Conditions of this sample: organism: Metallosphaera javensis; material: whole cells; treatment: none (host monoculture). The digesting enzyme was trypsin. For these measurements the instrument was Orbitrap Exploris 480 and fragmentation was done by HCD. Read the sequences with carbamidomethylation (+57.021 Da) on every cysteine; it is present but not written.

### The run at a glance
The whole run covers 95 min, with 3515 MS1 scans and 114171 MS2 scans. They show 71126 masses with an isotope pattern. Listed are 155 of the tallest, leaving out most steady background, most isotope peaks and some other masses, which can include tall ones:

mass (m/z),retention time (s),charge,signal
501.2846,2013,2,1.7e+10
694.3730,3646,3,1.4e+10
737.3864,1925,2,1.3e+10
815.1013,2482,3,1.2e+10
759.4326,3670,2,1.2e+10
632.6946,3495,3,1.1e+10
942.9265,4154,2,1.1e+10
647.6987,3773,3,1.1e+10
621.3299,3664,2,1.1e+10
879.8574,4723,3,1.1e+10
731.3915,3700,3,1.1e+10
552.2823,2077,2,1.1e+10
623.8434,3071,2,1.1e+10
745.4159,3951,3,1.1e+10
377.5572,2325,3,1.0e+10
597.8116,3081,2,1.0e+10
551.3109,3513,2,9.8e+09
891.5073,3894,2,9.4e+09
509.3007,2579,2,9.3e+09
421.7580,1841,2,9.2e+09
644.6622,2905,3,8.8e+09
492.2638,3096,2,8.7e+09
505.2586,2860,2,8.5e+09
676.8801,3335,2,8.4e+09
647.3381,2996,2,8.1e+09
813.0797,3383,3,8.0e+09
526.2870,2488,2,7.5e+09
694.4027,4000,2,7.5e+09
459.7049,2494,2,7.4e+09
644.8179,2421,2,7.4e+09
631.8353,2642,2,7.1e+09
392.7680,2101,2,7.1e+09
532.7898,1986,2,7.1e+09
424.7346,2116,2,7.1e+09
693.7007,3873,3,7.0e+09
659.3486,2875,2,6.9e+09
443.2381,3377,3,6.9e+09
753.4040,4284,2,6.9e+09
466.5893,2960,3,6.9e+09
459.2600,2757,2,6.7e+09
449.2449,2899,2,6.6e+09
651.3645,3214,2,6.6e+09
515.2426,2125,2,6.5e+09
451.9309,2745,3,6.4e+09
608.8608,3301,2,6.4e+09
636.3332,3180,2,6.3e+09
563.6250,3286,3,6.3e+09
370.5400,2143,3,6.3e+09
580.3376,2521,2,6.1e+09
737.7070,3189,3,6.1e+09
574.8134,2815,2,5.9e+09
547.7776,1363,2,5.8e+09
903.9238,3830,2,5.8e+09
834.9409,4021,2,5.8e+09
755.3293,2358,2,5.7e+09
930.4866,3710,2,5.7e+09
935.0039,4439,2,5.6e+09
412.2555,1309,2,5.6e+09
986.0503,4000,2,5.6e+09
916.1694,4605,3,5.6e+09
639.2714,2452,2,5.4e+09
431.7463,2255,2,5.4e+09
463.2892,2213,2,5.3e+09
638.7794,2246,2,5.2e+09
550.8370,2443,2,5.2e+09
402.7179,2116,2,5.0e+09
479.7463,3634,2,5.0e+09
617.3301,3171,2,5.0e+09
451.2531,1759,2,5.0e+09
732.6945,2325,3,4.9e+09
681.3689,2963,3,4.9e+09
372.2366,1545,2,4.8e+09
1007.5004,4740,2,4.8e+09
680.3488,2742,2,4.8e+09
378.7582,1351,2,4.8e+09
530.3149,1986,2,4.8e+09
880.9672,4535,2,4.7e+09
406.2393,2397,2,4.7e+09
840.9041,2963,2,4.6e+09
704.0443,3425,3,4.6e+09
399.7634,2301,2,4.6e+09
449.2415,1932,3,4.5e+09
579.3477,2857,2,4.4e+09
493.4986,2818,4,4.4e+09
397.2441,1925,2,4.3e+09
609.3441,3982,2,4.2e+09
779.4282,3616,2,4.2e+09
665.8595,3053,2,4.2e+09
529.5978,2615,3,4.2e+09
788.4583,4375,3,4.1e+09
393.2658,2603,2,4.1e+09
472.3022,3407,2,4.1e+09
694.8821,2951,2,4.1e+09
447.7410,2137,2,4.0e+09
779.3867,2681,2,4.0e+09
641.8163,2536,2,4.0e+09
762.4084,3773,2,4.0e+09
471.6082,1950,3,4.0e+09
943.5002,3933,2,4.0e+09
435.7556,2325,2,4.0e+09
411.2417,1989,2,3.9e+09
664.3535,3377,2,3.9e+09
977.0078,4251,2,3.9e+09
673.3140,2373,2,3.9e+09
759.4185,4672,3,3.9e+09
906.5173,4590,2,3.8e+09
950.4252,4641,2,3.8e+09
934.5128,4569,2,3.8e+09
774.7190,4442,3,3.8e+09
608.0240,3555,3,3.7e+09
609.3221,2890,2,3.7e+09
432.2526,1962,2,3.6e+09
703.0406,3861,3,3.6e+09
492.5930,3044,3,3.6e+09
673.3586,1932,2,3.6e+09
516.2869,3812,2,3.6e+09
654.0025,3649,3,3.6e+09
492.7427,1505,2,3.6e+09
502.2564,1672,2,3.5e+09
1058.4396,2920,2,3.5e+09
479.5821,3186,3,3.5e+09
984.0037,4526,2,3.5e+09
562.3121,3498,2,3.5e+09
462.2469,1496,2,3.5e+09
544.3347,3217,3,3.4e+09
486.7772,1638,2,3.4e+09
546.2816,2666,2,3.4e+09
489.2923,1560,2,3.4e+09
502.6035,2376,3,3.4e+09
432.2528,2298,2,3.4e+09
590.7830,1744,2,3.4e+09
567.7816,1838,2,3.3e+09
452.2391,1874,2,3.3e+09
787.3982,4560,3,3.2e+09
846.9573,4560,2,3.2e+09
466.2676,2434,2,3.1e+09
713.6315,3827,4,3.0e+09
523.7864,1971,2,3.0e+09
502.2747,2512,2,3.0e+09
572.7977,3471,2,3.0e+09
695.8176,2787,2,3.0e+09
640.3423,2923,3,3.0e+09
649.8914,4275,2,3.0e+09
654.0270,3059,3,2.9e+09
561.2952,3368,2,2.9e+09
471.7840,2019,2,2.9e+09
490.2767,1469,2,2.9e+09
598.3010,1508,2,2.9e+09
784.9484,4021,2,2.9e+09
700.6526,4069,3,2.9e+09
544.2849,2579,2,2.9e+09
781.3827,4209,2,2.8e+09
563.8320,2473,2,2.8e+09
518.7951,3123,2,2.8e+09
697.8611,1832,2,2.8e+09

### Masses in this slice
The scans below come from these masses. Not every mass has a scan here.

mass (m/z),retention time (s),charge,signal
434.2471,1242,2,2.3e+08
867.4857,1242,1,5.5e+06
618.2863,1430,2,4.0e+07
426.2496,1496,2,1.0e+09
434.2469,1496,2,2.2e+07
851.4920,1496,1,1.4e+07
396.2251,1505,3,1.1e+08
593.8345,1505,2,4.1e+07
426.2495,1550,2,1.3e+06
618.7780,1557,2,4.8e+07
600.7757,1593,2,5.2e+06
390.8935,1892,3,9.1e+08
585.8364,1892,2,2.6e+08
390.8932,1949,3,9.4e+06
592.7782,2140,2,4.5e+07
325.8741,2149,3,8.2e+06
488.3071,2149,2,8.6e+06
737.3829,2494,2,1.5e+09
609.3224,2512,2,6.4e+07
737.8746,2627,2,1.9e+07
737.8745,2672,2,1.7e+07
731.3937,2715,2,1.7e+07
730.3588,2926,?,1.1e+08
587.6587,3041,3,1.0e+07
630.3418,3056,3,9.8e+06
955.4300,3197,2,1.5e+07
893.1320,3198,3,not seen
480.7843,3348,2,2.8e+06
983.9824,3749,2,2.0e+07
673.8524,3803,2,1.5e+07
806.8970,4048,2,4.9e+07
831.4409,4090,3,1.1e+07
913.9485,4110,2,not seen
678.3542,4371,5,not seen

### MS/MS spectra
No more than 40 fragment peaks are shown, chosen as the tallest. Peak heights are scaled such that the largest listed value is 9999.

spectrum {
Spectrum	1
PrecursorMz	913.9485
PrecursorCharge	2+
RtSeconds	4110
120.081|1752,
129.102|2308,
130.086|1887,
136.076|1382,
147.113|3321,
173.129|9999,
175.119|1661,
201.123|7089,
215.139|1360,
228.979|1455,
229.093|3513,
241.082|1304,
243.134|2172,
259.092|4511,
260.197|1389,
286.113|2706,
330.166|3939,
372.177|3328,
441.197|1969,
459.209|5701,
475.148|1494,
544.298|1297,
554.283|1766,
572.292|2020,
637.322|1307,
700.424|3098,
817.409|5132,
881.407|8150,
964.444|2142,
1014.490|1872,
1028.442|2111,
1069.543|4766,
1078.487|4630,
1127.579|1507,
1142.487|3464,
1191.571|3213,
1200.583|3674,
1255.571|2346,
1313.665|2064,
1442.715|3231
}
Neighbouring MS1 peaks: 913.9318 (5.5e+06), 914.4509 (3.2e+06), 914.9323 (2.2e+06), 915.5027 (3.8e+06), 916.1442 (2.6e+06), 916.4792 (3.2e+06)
Peak identities: 175.119: y1, 1069.543: y9, 1200.583: y10, 1313.665: y11, 1442.715: y12, 229.093: b2, 286.113: b3, 120.081: F immonium, 136.076: Y immonium
Candidates, best first:
  NNGVELMGSNFVNYLR - 90%
Likely also present: SLEELLNM(+15.99)PM(+15.99)DDFIK, 2+, precursor 913.93. Ions: 147.113: y1, 201.123: b2, 260.197: y2, 330.166: b3, 459.209: b4, 572.292: b5, 637.322: y5, 881.407: y7, 1028.442: y8, 1142.487: y9, 1255.571: y10

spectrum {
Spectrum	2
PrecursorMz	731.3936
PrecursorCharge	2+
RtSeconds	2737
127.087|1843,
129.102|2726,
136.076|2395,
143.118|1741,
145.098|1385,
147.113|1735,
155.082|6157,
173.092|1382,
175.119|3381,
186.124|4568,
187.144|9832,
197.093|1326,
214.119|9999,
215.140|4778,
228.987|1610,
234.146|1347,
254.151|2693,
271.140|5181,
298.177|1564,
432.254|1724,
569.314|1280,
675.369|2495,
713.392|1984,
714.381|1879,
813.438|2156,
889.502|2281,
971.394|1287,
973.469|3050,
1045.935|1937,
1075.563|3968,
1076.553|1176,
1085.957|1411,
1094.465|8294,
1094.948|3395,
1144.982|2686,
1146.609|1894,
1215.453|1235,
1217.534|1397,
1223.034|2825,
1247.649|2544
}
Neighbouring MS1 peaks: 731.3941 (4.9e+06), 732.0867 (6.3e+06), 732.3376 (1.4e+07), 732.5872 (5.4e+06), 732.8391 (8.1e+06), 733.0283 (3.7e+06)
Peak identities: 147.113: y1, 234.146: y2, 675.369: y6, 889.502: y8, 1075.563: y10, 1146.609: y11, 1247.649: y12, 215.140: b2, 129.102: y1-H2O, 298.177: b3-H2O, 187.144: a2
Candidates, best first:
  TLTAGETIAEQISK - 99%

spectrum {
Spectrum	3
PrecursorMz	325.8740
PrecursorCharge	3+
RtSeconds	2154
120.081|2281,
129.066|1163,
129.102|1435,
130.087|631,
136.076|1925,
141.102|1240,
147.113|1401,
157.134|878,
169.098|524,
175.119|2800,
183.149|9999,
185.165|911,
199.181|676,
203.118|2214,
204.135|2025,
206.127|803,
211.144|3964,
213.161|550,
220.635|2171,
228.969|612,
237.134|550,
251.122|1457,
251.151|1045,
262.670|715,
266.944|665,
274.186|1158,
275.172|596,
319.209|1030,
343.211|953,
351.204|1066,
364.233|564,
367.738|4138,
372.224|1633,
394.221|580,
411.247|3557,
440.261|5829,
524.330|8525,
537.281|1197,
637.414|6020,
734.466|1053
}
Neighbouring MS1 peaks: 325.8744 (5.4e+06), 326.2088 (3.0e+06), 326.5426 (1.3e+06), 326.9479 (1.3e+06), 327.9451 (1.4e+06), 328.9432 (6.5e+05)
Peak identities: 175.119: y1, 274.186: y2, 411.247: y3, 206.127: y3++, 524.330: y4, 262.670: y4++, 637.414: y5, 319.209: y5++, 734.466: y6, 367.738: y6++, 129.066: b2, 394.221: y3-NH3, 364.233: LLH internal
Candidates, best first:
  GAIPLLHVR - 99%

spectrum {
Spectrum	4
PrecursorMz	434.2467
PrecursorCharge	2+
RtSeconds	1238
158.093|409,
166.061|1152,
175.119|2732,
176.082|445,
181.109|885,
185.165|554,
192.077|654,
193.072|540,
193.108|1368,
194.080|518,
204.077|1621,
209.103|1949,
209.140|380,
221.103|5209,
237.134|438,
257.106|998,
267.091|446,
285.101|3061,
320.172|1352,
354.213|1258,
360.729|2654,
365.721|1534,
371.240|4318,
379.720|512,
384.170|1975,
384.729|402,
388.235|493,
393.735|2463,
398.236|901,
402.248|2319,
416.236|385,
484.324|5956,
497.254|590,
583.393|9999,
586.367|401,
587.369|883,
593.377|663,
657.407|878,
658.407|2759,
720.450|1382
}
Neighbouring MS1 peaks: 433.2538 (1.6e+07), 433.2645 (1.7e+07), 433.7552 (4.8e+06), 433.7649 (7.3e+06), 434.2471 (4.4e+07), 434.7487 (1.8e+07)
Peak identities: 175.119: y1, 371.240: y3, 484.324: y4, 583.393: y5, 720.450: y6, 360.729: y6++, 285.101: b2, 384.170: b3, 497.254: b4, 158.093: y1-NH3, 354.213: y3-NH3, 221.103: b2-CH4SO, 267.091: b2-H2O, 320.172: b3-CH4SO, 257.106: a2, 402.248: precursor-CH4SO++, 209.140: HV-CO internal, 237.134: HV internal
Candidates, best first:
  M(+15.99)HVIPVR - 99%

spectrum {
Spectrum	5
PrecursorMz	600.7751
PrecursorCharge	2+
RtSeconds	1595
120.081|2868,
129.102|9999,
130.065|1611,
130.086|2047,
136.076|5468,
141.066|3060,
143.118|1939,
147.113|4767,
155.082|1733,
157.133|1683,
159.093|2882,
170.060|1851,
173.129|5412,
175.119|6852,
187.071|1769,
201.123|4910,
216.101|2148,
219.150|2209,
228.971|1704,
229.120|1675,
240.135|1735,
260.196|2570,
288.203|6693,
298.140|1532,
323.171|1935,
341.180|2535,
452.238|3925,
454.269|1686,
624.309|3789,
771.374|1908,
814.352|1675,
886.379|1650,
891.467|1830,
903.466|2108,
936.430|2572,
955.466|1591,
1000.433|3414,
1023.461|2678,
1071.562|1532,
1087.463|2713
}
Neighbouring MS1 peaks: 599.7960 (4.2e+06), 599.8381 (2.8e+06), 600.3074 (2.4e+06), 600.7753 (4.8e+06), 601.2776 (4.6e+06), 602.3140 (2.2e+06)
Peak identities: 147.113: y1, 1000.433: y8, 1087.463: y9, 201.123: b2, 129.102: y1-H2O, 130.086: y1-NH3, 936.430: y8-CH4SO, 1023.461: y9-CH4SO, 240.135: b3-H2O, 173.129: a2, 136.076: Y immonium
Candidates, best first:
  LSGEEVM(+15.99)EYK - 90%

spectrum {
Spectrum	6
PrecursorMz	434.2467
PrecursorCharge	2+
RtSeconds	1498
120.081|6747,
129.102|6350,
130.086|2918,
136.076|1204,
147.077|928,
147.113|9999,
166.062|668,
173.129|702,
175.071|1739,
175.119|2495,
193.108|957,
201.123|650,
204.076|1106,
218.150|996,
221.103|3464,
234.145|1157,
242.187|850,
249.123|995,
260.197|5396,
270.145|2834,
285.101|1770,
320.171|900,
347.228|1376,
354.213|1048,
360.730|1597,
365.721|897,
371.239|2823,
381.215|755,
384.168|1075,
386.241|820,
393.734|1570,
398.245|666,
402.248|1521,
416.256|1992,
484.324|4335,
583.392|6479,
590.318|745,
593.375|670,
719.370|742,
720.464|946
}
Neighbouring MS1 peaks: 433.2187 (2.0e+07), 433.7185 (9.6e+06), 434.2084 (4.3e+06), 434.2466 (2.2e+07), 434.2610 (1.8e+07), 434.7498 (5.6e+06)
The same precursor as scan 4, but 4 min later. The peaks in common include that scan's b2, b3, y1, y3, y4, y5 and y6++.
Peak identities: 175.119: y1, 371.239: y3, 484.324: y4, 583.392: y5, 360.730: y6++, 285.101: b2, 384.168: b3, 354.213: y3-NH3, 221.103: b2-CH4SO, 320.171: b3-CH4SO, 402.248: precursor-CH4SO++
Candidates, best first:
  M(+15.99)HVIPVR - 99%

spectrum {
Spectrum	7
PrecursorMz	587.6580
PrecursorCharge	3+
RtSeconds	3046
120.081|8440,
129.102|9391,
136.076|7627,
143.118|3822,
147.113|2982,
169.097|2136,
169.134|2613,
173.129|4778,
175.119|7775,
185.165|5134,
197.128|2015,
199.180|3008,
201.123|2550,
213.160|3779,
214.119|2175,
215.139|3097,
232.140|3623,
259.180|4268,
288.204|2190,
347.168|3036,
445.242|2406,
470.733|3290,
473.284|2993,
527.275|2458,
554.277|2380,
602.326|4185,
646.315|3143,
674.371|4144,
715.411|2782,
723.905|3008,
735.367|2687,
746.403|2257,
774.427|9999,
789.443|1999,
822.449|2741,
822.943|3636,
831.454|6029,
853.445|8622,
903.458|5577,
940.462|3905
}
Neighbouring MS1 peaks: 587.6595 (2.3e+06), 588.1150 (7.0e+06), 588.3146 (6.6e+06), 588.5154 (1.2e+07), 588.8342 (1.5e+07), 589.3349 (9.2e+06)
Peak identities: 175.119: y1, 473.284: y4, 602.326: y5, 715.411: y6, 674.371: y11++, 723.905: y12++, 774.427: y13++, 831.454: y14++, 214.119: b2, 822.449: y14-H2O++, 822.943: y14-NH3++, 120.081: F immonium
Candidates, best first:
  VNTVFRDTLLEQAVR - 99%

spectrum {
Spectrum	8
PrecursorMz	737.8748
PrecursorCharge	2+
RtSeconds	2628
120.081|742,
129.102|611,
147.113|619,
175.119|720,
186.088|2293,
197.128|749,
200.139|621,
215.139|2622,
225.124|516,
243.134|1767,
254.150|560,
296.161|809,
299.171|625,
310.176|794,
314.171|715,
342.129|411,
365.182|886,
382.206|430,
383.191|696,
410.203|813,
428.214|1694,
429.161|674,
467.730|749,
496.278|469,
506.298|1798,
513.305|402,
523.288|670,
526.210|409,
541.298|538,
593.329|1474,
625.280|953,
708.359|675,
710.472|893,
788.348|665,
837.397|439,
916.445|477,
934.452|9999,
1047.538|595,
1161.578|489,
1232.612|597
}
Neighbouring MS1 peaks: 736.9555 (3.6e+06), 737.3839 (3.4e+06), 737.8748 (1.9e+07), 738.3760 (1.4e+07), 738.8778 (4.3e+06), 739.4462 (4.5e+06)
Peak identities: 147.113: y1, 310.176: y2, 506.298: y4, 593.329: y5, 708.359: y6, 837.397: y7, 934.452: y8, 467.730: y8++, 1047.538: y9, 1161.578: y10, 1232.612: y11, 243.134: b2, 314.171: b3, 428.214: b4, 541.298: b5, 129.102: y1-H2O, 916.445: y8-H2O, 225.124: b2-H2O, 296.161: b3-H2O, 410.203: b4-H2O, 523.288: b5-H2O, 215.139: a2, 513.305: a5, 186.088: AN internal, 197.128: PV internal, 299.171: LAN internal, 342.129: PQ(+0.98)D internal, 429.161: PQ(+0.98)DS internal, 625.280: PQ(+0.98)DSPV internal
Candidates, best first:
  ELANIPQ(+0.98)DSPVYK - 99%

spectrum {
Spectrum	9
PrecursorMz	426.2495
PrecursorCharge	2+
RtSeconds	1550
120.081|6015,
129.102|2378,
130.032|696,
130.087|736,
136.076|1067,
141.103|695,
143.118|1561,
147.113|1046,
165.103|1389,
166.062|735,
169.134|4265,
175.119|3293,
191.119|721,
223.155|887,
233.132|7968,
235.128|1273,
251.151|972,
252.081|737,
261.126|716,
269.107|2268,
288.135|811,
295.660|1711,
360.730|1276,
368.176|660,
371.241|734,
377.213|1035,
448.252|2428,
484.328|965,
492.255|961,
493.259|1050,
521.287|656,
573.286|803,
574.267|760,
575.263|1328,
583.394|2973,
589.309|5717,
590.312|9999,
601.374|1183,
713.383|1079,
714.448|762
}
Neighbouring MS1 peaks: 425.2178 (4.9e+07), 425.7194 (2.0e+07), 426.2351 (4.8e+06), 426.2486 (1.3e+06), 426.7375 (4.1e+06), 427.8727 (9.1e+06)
Against scan 4, the neutral mass is about 15.99 Da lighter. The peaks in common include scan 4's y1, y3, y4, y5 and y6++. Shifted by that mass: scan 4's b2 to 269.107, b3 to 368.176.
Peak identities: 175.119: y1, 371.241: y3, 484.328: y4, 583.394: y5, 360.730: y6++, 269.107: b2, 368.176: b3
Candidates, best first:
  MHVIPVR - 99%

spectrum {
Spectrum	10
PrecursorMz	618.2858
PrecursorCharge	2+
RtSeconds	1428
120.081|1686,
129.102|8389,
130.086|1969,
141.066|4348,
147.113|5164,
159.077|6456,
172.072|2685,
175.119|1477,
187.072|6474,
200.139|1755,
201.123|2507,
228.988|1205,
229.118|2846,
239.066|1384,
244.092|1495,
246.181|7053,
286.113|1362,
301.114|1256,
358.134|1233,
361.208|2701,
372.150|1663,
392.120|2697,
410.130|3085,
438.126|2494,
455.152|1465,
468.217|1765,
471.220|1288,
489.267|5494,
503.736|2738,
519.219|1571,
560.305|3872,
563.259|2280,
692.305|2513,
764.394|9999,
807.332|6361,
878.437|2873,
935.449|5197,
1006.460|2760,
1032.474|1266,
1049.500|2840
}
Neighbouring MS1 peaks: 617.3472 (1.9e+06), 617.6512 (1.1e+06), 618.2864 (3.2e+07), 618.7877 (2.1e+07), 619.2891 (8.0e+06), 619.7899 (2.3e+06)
Peak identities: 147.113: y1, 246.181: y2, 361.208: y3, 489.267: y5, 560.305: y6, 764.394: y8, 878.437: y9, 1049.500: y11, 187.072: b2, 301.114: b3, 358.134: b4, 129.102: y1-H2O, 130.086: y1-NH3, 1032.474: y11-NH3, 455.152: b5-NH3, 159.077: a2, 172.072: NG internal, 244.092: EN internal, 286.113: NGN internal, 120.081: F immonium
Candidates, best first:
  GENGNFGAGADVK - 99%

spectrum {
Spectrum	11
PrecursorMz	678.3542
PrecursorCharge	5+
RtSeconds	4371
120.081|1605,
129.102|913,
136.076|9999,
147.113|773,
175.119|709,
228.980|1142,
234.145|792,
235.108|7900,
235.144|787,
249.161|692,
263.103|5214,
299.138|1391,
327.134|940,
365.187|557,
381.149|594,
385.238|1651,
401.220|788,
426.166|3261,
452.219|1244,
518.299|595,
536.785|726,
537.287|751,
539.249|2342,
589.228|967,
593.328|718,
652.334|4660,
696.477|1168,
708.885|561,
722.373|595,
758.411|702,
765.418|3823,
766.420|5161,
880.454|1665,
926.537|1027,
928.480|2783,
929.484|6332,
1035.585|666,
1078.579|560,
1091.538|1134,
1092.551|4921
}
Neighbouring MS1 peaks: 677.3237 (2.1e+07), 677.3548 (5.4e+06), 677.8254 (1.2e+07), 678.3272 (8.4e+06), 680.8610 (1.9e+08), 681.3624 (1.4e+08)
Peak identities: 175.119: y1, 385.238: y6++, 536.785: y9++, 593.328: y10++, 722.373: y12++, 537.287: b11++, 652.334: b13++, 708.885: b14++, 758.411: b15++, 880.454: b17++, 928.480: b18-NH3++, 1092.551: b21-H2O++
Candidates, best first:
  GAGRPEAALIHETLVEDLAEELGMDPVEIRR as its M+1 isotope - 90%

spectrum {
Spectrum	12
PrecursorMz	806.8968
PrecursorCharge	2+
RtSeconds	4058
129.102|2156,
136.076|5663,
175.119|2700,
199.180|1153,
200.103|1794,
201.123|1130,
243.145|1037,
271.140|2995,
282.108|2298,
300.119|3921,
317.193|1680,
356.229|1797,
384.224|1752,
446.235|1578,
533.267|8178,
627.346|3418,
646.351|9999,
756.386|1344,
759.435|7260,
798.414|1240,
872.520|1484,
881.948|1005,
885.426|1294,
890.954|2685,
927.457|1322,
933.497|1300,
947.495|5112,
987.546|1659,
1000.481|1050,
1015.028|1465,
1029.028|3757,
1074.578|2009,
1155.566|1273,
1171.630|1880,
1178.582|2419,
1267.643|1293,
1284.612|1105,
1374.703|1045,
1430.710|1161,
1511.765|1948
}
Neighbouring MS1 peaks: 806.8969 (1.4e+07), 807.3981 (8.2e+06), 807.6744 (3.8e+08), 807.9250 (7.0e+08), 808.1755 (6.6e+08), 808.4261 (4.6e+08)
Peak identities: 175.119: y1, 798.414: y6, 927.457: y7, 1155.566: y9, 1284.612: y10, 201.123: b2
Candidates, best first:
  LSQEDLEFELSFR - 90%
Likely also present: AGAALKDPEFVQFHPTALYPSDILISEAAR, 4+, precursor 807.67. Ions: 200.103: b3, 271.140: b4, 317.193: y3, 384.224: b5, 446.235: y4, 533.267: y5, 627.346: b7, 646.351: y6, 759.435: y7, 872.520: y8, 987.546: y9, 1074.578: y10, 1171.630: y11, 1374.703: b13, 1511.765: b14

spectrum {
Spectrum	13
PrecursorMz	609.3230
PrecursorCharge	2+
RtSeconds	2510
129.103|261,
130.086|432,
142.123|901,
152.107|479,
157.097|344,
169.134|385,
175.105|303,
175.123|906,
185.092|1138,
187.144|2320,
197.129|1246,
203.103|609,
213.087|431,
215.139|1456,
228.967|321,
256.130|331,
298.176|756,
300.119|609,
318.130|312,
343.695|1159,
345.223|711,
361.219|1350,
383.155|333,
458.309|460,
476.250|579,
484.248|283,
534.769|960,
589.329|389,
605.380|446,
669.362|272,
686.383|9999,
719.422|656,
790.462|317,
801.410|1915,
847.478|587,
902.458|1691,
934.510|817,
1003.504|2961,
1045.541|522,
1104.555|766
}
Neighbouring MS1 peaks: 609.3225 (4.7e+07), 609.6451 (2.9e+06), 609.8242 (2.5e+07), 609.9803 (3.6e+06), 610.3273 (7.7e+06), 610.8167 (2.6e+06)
Peak identities: 361.219: y3, 476.250: y4, 589.329: y5, 686.383: y6, 343.695: y6++, 801.410: y7, 902.458: y8, 1003.504: y9, 1104.555: y10, 215.139: b2, 669.362: y6-NH3, 197.129: b2-H2O, 298.176: b3-H2O, 187.144: a2, 185.092: DP-CO internal, 203.103: TT internal, 213.087: DP internal, 300.119: TTD-H2O internal, 318.130: TTD internal
Candidates, best first:
  LTTTDPLDSVR - 99%

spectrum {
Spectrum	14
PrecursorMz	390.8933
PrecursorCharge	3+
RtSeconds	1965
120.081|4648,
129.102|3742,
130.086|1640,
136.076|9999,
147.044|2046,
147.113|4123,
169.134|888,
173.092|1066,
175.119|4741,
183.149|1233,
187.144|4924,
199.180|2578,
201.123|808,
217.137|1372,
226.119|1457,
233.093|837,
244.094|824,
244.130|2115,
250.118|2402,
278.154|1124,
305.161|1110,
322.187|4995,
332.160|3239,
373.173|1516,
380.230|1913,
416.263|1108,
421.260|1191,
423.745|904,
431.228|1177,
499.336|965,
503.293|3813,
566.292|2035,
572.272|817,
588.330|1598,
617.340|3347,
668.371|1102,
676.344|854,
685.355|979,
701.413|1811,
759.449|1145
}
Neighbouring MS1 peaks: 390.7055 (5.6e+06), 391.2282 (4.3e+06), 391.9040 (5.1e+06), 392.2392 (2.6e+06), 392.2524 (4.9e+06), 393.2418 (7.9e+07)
Peak identities: 147.113: y1, 588.330: y5, 701.413: y6, 129.102: y1-H2O, 130.086: y1-NH3, 199.180: a2
Candidates, best first:
  LINELMRPGK - 90%

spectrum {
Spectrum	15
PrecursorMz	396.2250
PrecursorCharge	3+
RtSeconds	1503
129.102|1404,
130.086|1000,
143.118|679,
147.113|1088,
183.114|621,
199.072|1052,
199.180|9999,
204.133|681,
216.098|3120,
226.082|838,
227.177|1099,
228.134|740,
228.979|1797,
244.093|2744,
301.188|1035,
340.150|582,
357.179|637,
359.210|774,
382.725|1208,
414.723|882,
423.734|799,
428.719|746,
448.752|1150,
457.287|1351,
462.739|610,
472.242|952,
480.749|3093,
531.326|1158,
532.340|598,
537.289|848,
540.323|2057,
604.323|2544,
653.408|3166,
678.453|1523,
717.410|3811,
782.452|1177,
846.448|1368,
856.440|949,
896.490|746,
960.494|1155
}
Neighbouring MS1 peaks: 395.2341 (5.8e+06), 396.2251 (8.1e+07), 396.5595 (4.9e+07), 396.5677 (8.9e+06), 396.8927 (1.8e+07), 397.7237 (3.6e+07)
Against scan 14, the neutral mass is about 16.00 Da heavier. Shared peaks include scan 14's y1. Moved by the same mass: that scan's y5 to 604.323, y6 to 717.410.
Peak identities: 147.113: y1, 204.133: y2, 301.188: y3, 457.287: y4, 604.323: y5, 717.410: y6, 359.210: y6++, 846.448: y7, 423.734: y7++, 960.494: y8, 480.749: y8++, 537.289: y9++, 227.177: b2, 129.102: y1-H2O, 130.086: y1-NH3, 540.323: y5-CH4SO, 653.408: y6-CH4SO, 782.452: y7-CH4SO, 414.723: y7-H2O++, 896.490: y8-CH4SO, 448.752: y8-CH4SO++, 472.242: y8-NH3++, 199.180: a2, 216.098: NE-CO internal, 226.082: NE-H2O internal, 228.134: IN internal, 244.093: NE internal, 357.179: INE internal
Candidates, best first:
  LINELM(+15.99)RPGK - 99%

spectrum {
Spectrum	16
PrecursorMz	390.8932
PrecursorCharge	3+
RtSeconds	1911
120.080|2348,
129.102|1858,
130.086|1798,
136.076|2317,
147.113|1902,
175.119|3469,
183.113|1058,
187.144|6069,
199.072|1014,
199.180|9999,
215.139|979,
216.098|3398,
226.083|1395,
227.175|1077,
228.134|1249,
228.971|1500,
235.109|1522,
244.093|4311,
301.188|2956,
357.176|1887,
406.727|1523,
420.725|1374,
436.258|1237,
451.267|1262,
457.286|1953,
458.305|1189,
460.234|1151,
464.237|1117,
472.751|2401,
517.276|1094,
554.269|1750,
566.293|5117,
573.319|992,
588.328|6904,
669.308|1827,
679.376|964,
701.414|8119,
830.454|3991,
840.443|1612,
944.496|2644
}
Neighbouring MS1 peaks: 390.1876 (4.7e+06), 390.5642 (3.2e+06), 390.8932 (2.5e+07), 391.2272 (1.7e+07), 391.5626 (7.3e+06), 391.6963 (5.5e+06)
The same precursor as scan 14. Shared peaks include scan 14's y1, y5 and y6.
Peak identities: 147.113: y1, 301.188: y3, 457.286: y4, 588.328: y5, 701.414: y6, 830.454: y7, 944.496: y8, 472.751: y8++, 227.175: b2, 129.102: y1-H2O, 130.086: y1-NH3, 406.727: y7-H2O++, 464.237: y8-NH3++, 199.180: a2, 216.098: NE-CO internal, 226.083: NE-H2O internal, 228.134: IN internal, 244.093: NE internal, 357.176: INE internal
Candidates, best first:
  LINELMRPGK - 99%

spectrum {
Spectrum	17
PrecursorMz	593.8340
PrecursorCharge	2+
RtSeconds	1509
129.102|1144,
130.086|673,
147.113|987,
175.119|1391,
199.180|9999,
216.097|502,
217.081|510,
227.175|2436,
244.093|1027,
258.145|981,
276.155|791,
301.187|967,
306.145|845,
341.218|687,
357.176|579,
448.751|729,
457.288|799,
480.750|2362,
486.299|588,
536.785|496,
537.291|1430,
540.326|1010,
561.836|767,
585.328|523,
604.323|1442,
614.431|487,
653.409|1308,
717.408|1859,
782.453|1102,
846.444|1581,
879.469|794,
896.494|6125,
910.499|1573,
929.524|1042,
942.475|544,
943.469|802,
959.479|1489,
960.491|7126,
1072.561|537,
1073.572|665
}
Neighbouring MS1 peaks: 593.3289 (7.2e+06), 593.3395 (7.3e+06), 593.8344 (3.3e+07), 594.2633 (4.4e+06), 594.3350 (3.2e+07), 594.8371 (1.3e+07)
The same neutral mass as scan 15, in a different charge state and at about the same time. The peaks in common include that scan's y3, y4, y5, y6, y7, y8, y8++ and y9++.
Peak identities: 147.113: y1, 301.187: y3, 457.288: y4, 604.323: y5, 717.408: y6, 846.444: y7, 960.491: y8, 480.750: y8++, 1073.572: y9, 537.291: y9++, 227.175: b2, 341.218: b3, 129.102: y1-H2O, 130.086: y1-NH3, 540.326: y5-CH4SO, 653.409: y6-CH4SO, 782.453: y7-CH4SO, 896.494: y8-CH4SO, 942.475: y8-H2O, 943.469: y8-NH3, 448.751: y8-CH4SO++, 199.180: a2, 561.836: precursor-CH4SO++, 216.097: NE-CO internal, 244.093: NE internal, 357.176: INE internal
Candidates, best first:
  LINELM(+15.99)RPGK - 99%

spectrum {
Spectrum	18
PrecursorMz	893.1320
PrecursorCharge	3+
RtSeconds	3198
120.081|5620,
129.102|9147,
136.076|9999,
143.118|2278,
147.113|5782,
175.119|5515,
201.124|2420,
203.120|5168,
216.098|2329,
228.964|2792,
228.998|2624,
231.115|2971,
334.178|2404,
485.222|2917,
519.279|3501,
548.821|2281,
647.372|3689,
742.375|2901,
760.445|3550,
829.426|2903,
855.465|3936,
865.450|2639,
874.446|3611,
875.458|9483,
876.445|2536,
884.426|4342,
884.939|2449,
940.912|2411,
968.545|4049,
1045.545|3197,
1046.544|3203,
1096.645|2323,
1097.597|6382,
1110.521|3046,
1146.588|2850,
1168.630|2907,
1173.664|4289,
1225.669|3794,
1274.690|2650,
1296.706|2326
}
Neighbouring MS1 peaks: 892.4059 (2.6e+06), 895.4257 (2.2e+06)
Peak identities: none made
Candidates, best first: none found

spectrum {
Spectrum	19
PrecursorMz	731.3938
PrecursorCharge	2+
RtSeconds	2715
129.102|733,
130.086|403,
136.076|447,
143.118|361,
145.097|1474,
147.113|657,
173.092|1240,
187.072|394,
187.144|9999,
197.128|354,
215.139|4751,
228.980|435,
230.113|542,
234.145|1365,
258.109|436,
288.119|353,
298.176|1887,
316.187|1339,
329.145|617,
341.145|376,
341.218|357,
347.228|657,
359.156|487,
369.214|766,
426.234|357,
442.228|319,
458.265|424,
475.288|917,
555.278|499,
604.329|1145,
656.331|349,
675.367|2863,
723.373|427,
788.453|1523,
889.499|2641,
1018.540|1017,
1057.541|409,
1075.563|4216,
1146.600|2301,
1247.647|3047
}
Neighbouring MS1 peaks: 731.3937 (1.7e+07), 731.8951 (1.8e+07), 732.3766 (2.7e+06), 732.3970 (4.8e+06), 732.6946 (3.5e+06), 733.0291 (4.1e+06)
Same precursor as scan 2 and at about the same time. Recurring here: that scan's b2, y1, y2, y6, y8, y10, y11 and y12.
Peak identities: 147.113: y1, 234.145: y2, 347.228: y3, 475.288: y4, 604.329: y5, 675.367: y6, 788.453: y7, 889.499: y8, 1018.540: y9, 1075.563: y10, 1146.600: y11, 1247.647: y12, 215.139: b2, 316.187: b3, 129.102: y1-H2O, 130.086: y1-NH3, 458.265: y4-NH3, 197.128: b2-H2O, 298.176: b3-H2O, 369.214: b4-H2O, 426.234: b5-H2O, 555.278: b6-H2O, 656.331: b7-H2O, 187.144: a2, 145.097: TA-CO internal, 173.092: TA internal, 187.072: GE internal, 230.113: TAG internal, 258.109: EQ internal, 288.119: GET internal, 329.145: AEQ internal, 359.156: TAGE internal, 442.228: IAEQ internal
Candidates, best first:
  TLTAGETIAEQISK - 99%

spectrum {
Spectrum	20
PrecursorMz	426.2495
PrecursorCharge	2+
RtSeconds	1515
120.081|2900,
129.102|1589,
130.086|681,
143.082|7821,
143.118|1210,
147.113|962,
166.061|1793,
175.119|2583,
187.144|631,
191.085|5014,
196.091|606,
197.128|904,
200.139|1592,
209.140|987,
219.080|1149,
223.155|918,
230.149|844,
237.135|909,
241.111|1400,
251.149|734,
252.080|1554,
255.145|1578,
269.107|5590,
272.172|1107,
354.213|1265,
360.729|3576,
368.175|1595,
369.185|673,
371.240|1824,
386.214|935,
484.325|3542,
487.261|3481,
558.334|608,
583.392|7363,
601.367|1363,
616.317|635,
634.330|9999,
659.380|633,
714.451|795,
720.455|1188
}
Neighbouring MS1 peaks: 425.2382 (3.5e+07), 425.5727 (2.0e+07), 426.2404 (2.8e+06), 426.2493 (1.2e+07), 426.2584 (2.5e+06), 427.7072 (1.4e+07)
Same precursor as scan 9. Recurring here: scan 9's b2, b3, y1, y3, y4, y5 and y6++.
Peak identities: 175.119: y1, 371.240: y3, 484.325: y4, 583.392: y5, 720.455: y6, 360.729: y6++, 269.107: b2, 368.175: b3, 354.213: y3-NH3, 241.111: a2
Candidates, best first:
  MHVIPVR - 98%

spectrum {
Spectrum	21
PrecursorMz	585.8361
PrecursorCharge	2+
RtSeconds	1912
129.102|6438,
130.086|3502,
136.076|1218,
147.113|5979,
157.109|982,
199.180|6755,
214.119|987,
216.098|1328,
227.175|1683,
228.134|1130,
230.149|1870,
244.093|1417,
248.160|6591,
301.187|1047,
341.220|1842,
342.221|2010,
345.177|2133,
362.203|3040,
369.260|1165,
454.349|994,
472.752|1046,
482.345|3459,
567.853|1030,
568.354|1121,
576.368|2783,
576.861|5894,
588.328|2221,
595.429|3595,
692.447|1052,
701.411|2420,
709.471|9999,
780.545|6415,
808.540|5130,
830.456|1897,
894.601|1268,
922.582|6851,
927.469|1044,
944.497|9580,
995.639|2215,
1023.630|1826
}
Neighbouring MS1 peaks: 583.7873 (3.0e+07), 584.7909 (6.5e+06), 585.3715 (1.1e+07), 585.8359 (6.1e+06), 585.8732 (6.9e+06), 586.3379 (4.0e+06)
The same neutral mass as scan 16, in a different charge state and at about the same time. The peaks in common include scan 16's b2, y1, y3, y5, y6, y7, y8 and y8++.
Peak identities: 147.113: y1, 301.187: y3, 588.328: y5, 701.411: y6, 830.456: y7, 944.497: y8, 472.752: y8++, 227.175: b2, 341.220: b3, 129.102: y1-H2O, 130.086: y1-NH3, 927.469: y8-NH3, 199.180: a2
Candidates, best first:
  LINELMRPGK - 99%

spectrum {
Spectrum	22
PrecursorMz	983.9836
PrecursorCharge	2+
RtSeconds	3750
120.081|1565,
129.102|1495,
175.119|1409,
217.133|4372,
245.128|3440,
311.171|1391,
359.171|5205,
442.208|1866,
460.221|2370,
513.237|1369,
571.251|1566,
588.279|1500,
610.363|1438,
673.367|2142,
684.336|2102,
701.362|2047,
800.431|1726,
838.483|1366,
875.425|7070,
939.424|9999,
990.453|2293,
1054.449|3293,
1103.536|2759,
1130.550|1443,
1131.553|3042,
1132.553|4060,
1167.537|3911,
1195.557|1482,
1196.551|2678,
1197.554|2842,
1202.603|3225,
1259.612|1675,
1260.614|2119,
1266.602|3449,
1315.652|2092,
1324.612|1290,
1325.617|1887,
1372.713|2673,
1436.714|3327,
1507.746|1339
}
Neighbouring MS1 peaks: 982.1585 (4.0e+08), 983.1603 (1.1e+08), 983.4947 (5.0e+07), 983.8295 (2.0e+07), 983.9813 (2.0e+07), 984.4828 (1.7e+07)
Peak identities: 939.424: y8, 1054.449: y9, 1167.537: y10, 1266.602: y11, 1436.714: y13, 1507.746: y14, 245.128: b2, 359.171: b3, 460.221: b4, 588.279: b6, 701.362: b7, 800.431: b8, 129.102: y1-H2O, 875.425: y8-CH4SO, 990.453: y9-CH4SO, 1103.536: y10-CH4SO, 1202.603: y11-CH4SO, 1372.713: y13-CH4SO, 442.208: b4-H2O, 571.251: b6-NH3, 684.336: b7-NH3, 217.133: a2, 673.367: a7, 120.081: F immonium
Candidates, best first:
  PFNTAGLVIDPTM(+15.99)NEGFK - 95%

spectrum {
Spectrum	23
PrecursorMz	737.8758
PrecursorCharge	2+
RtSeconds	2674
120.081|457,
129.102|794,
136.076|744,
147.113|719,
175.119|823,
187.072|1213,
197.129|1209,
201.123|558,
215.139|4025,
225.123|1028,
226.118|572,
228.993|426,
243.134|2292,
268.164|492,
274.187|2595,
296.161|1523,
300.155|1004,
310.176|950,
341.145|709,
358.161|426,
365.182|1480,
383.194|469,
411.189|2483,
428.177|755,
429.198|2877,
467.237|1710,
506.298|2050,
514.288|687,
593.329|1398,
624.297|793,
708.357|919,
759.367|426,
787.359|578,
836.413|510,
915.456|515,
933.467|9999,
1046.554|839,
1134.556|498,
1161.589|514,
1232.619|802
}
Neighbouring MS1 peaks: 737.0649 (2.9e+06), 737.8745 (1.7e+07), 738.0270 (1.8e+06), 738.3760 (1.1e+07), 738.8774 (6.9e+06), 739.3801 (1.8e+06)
Same precursor as scan 8. A modification may sit on another residue here, which would move the fragments between the two sites. Shared peaks include scan 8's b2, y1, y2, y4, y5, y6, y10 and y11.
Peak identities: 147.113: y1, 310.176: y2, 506.298: y4, 593.329: y5, 708.357: y6, 836.413: y7, 933.467: y8, 467.237: y8++, 1046.554: y9, 1161.589: y10, 1232.619: y11, 243.134: b2, 429.198: b4, 129.102: y1-H2O, 915.456: y8-H2O, 225.123: b2-H2O, 296.161: b3-H2O, 411.189: b4-H2O, 215.139: a2, 187.072: AN(+0.98) internal, 197.129: PV internal, 226.118: PQ internal, 300.155: LAN(+0.98) internal, 341.145: PQD internal, 428.177: PQDS internal, 624.297: PQDSPV internal, 136.076: Y immonium
Candidates, best first:
  ELAN(+0.98)IPQDSPVYK - 99%

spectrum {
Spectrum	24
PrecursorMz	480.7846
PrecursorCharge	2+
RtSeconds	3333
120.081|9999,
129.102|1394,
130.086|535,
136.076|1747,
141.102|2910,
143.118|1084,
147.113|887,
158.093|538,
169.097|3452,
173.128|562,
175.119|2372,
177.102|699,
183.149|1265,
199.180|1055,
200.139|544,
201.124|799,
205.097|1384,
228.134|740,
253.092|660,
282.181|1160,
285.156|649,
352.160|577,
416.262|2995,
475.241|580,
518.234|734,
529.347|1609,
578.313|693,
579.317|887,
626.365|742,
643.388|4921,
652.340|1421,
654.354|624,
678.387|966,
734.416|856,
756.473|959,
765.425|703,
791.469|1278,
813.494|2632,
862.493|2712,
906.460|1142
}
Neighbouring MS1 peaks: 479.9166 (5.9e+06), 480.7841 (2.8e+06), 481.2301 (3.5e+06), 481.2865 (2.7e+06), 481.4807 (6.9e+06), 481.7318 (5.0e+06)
Peak identities: 175.119: y1, 416.262: y4, 529.347: y5, 643.388: y6, 756.473: y7, 813.494: y8, 205.097: b2, 158.093: y1-NH3, 626.365: y6-NH3, 177.102: a2, 200.139: IN-CO internal, 228.134: IN internal, 285.156: GIN internal, 120.081: F immonium
Candidates, best first:
  FGINLGLAR - 99%

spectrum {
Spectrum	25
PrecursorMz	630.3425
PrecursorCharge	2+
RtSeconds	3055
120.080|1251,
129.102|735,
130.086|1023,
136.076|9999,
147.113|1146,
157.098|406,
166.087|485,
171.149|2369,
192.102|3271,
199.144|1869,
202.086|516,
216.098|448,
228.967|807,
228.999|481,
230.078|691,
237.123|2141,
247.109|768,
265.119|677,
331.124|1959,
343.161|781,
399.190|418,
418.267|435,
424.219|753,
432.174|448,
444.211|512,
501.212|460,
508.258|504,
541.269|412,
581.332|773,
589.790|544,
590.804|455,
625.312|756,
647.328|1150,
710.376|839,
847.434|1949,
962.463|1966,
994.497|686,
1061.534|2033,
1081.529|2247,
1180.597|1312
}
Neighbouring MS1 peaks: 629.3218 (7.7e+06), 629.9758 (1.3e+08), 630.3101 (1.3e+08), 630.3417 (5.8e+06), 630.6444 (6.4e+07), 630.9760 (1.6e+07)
Peak identities: none made
Candidates, best first: not identified

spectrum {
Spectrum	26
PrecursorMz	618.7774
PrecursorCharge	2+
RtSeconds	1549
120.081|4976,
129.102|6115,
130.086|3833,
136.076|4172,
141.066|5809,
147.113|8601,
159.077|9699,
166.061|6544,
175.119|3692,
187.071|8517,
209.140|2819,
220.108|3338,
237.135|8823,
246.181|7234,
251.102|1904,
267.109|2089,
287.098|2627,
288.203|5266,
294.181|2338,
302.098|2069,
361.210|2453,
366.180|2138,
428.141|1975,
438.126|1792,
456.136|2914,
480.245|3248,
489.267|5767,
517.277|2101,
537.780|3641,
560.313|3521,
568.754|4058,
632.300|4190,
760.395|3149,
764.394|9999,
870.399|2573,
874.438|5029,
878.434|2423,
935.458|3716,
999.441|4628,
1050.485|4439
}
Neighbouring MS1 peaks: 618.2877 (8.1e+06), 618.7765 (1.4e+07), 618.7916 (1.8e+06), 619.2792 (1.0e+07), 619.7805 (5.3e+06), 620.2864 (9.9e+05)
Relative to scan 10, this peptide measures about 0.98 Da heavier. Shared peaks include that scan's b2, y1, y2, y3, y5, y8 and y9. Moved by the same mass: that scan's b3 to 302.098, y11 to 1050.485.
Peak identities: 147.113: y1, 246.181: y2, 361.210: y3, 489.267: y5, 764.394: y8, 878.434: y9, 935.458: y10, 1050.485: y11, 187.071: b2, 302.098: b3, 129.102: y1-H2O, 130.086: y1-NH3, 456.136: b5-NH3, 159.077: a2, 287.098: N(+0.98)GN internal, 120.081: F immonium
Candidates, best first:
  GEN(+0.98)GNFGAGADVK - 99%

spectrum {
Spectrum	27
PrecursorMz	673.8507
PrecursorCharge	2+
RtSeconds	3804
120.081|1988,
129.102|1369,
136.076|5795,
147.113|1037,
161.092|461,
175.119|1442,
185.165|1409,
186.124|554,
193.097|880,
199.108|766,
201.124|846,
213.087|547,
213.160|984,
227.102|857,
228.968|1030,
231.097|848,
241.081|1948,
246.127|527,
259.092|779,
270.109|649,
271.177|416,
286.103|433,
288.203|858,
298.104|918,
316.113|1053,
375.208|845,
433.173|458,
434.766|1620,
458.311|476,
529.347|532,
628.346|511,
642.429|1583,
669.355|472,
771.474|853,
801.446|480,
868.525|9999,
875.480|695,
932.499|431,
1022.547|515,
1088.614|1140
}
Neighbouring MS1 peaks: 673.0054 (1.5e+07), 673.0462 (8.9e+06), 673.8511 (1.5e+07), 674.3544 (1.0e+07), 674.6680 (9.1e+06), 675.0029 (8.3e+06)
Peak identities: 175.119: y1, 288.203: y2, 458.311: y4, 529.347: y5, 642.429: y6, 771.474: y7, 868.525: y8, 434.766: y8++, 1088.614: y10, 259.092: b2, 316.113: b3, 271.177: y2-NH3, 241.081: b2-H2O, 298.104: b3-H2O, 231.097: a2, 199.108: PE-CO internal, 227.102: PE internal, 136.076: Y immonium
Candidates, best first:
  EEGYPEIAGLLR - 99%

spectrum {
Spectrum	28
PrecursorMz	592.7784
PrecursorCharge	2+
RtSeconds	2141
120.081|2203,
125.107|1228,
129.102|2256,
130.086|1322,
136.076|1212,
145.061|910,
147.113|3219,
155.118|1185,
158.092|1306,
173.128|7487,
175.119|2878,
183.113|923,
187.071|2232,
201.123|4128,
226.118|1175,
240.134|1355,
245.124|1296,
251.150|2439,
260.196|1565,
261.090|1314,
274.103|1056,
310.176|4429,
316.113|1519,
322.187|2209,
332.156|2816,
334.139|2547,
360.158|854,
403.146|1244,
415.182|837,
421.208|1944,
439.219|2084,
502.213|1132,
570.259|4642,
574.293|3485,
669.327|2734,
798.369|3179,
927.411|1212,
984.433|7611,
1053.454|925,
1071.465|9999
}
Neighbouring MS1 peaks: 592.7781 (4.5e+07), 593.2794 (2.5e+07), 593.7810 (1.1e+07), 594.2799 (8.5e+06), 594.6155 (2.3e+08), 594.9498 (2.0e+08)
Against scan 5, the neutral mass is about 15.99 Da lighter. Recurring here: scan 5's b2 and y1. Shifted by that mass: scan 5's y8 to 984.433, y9 to 1071.465.
Peak identities: 147.113: y1, 310.176: y2, 439.219: y3, 570.259: y4, 669.327: y5, 798.369: y6, 927.411: y7, 984.433: y8, 1071.465: y9, 201.123: b2, 129.102: y1-H2O, 130.086: y1-NH3, 421.208: y3-H2O, 1053.454: y9-H2O, 183.113: b2-H2O, 240.134: b3-H2O, 173.128: a2, 145.061: SG internal, 187.071: GE internal, 261.090: ME internal, 274.103: SGE internal, 316.113: GEE internal, 360.158: EVM internal, 403.146: SGEE internal, 415.182: GEEV internal, 136.076: Y immonium
Candidates, best first:
  LSGEEVMEYK - 99%

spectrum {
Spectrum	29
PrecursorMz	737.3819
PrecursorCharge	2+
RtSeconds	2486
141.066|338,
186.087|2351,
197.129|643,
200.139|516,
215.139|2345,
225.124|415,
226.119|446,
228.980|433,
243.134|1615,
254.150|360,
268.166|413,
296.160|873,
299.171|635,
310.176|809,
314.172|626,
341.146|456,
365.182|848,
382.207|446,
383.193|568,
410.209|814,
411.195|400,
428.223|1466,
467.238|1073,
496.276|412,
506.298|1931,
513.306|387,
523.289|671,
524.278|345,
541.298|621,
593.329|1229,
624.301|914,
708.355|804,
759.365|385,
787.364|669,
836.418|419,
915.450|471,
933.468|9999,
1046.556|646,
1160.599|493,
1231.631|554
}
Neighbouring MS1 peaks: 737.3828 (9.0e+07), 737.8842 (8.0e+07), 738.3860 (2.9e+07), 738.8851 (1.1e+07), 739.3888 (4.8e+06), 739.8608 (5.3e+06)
Compared with scan 8, the neutral mass is about 0.99 Da lighter. Shared peaks include that scan's b2, b3, b5, y2, y4, y5 and y6. Shifted by that mass, divided by the ion's charge: scan 8's y7 to 836.418, y8 to 933.468, y8++ to 467.238, y9 to 1046.556, y10 to 1160.599.
Peak identities: 310.176: y2, 506.298: y4, 593.329: y5, 708.355: y6, 836.418: y7, 933.468: y8, 467.238: y8++, 1046.556: y9, 1160.599: y10, 1231.631: y11, 243.134: b2, 314.172: b3, 541.298: b5, 915.450: y8-H2O, 225.124: b2-H2O, 296.160: b3-H2O, 523.289: b5-H2O, 215.139: a2, 513.306: a5, 186.087: AN internal, 197.129: PV internal, 226.119: PQ internal, 299.171: LAN internal, 341.146: PQD internal, 624.301: PQDSPV internal
Candidates, best first:
  ELANIPQDSPVYK - 99%

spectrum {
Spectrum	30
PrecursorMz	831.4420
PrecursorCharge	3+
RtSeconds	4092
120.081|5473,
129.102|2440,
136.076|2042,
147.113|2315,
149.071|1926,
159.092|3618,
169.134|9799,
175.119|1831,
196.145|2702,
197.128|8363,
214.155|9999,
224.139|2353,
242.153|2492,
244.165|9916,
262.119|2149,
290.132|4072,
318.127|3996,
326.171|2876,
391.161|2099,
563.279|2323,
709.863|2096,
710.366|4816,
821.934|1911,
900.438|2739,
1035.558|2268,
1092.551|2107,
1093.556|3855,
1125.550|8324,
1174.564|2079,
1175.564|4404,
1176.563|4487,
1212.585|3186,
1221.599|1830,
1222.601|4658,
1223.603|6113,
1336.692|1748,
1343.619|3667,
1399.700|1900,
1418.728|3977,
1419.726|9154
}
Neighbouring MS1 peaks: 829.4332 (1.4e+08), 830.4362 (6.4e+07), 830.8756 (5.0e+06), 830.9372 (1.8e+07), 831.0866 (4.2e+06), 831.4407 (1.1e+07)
Peak identities: 147.113: y1, 1035.558: y9, 1336.692: y12, 262.119: b2, 391.161: b3, 129.102: y1-H2O, 120.081: F immonium
Candidates, best first:
  FNEVNAVVLGISVDPPFSNKAFK - 45%
  FNEVNAVVIGISVDPPFSNKAFK - 15%

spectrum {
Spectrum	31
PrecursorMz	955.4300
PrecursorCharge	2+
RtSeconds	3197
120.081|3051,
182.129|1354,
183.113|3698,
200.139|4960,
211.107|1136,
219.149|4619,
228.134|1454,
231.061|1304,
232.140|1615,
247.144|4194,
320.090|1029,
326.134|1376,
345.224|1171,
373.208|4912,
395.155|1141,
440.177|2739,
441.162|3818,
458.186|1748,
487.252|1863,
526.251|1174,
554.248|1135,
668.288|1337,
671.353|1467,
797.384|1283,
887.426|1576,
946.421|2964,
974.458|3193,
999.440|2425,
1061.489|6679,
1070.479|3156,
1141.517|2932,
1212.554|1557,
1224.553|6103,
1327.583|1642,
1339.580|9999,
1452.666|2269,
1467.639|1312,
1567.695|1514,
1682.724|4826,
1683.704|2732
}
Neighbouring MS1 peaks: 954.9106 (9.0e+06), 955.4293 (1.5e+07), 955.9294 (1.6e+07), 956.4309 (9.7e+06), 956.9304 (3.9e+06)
Peak identities: 232.140: y2, 345.224: y3, 671.353: y5, 887.426: y7, 974.458: y8, 1061.489: y9, 1224.553: y10, 1339.580: y11, 1452.666: y12, 1567.695: y13, 1682.724: y14, 228.134: b2, 458.186: b4, 211.107: b2-NH3, 326.134: b3-NH3, 440.177: b4-H2O, 441.162: b4-NH3, 554.248: b5-NH3, 668.288: b6-H2O, 200.139: a2, 946.421: precursor-H2O++, 231.061: DD internal
Candidates, best first:
  QVDDIDYSSSEYYLGR - 99%

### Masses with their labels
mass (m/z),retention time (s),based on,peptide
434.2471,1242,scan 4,M(+15.99)HVIPVR
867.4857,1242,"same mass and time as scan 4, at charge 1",M(+15.99)HVIPVR
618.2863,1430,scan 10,GENGNFGAGADVK
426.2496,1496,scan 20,MHVIPVR
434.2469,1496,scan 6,M(+15.99)HVIPVR
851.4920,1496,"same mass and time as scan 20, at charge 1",MHVIPVR
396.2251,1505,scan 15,LINELM(+15.99)RPGK
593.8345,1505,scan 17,LINELM(+15.99)RPGK
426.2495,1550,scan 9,MHVIPVR
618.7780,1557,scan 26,GEN(+0.98)GNFGAGADVK
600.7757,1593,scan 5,LSGEEVM(+15.99)EYK
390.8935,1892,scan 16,LINELMRPGK
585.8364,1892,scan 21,LINELMRPGK
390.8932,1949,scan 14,LINELMRPGK
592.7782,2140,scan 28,LSGEEVMEYK
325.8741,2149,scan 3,GAIPLLHVR
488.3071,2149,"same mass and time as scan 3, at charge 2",GAIPLLHVR
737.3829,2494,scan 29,ELANIPQDSPVYK
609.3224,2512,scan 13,LTTTDPLDSVR
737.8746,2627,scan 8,ELANIPQ(+0.98)DSPVYK
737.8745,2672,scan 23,ELAN(+0.98)IPQDSPVYK
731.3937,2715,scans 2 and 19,TLTAGETIAEQISK
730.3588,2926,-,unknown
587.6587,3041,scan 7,VNTVFRDTLLEQAVR
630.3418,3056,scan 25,unknown
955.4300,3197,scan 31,QVDDIDYSSSEYYLGR
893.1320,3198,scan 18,unknown
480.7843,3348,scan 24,FGINLGLAR
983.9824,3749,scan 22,PFNTAGLVIDPTM(+15.99)NEGFK
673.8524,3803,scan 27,EEGYPEIAGLLR
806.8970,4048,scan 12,LSQEDLEFELSFR
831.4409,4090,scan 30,FNEVNAVVLGISVDPPFSNKAFK (only a guess)
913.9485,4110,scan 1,NNGVELMGSNFVNYLR
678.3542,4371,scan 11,GAGRPEAALIHETLVEDLAEELGMDPVEIRR as its M+1 isotope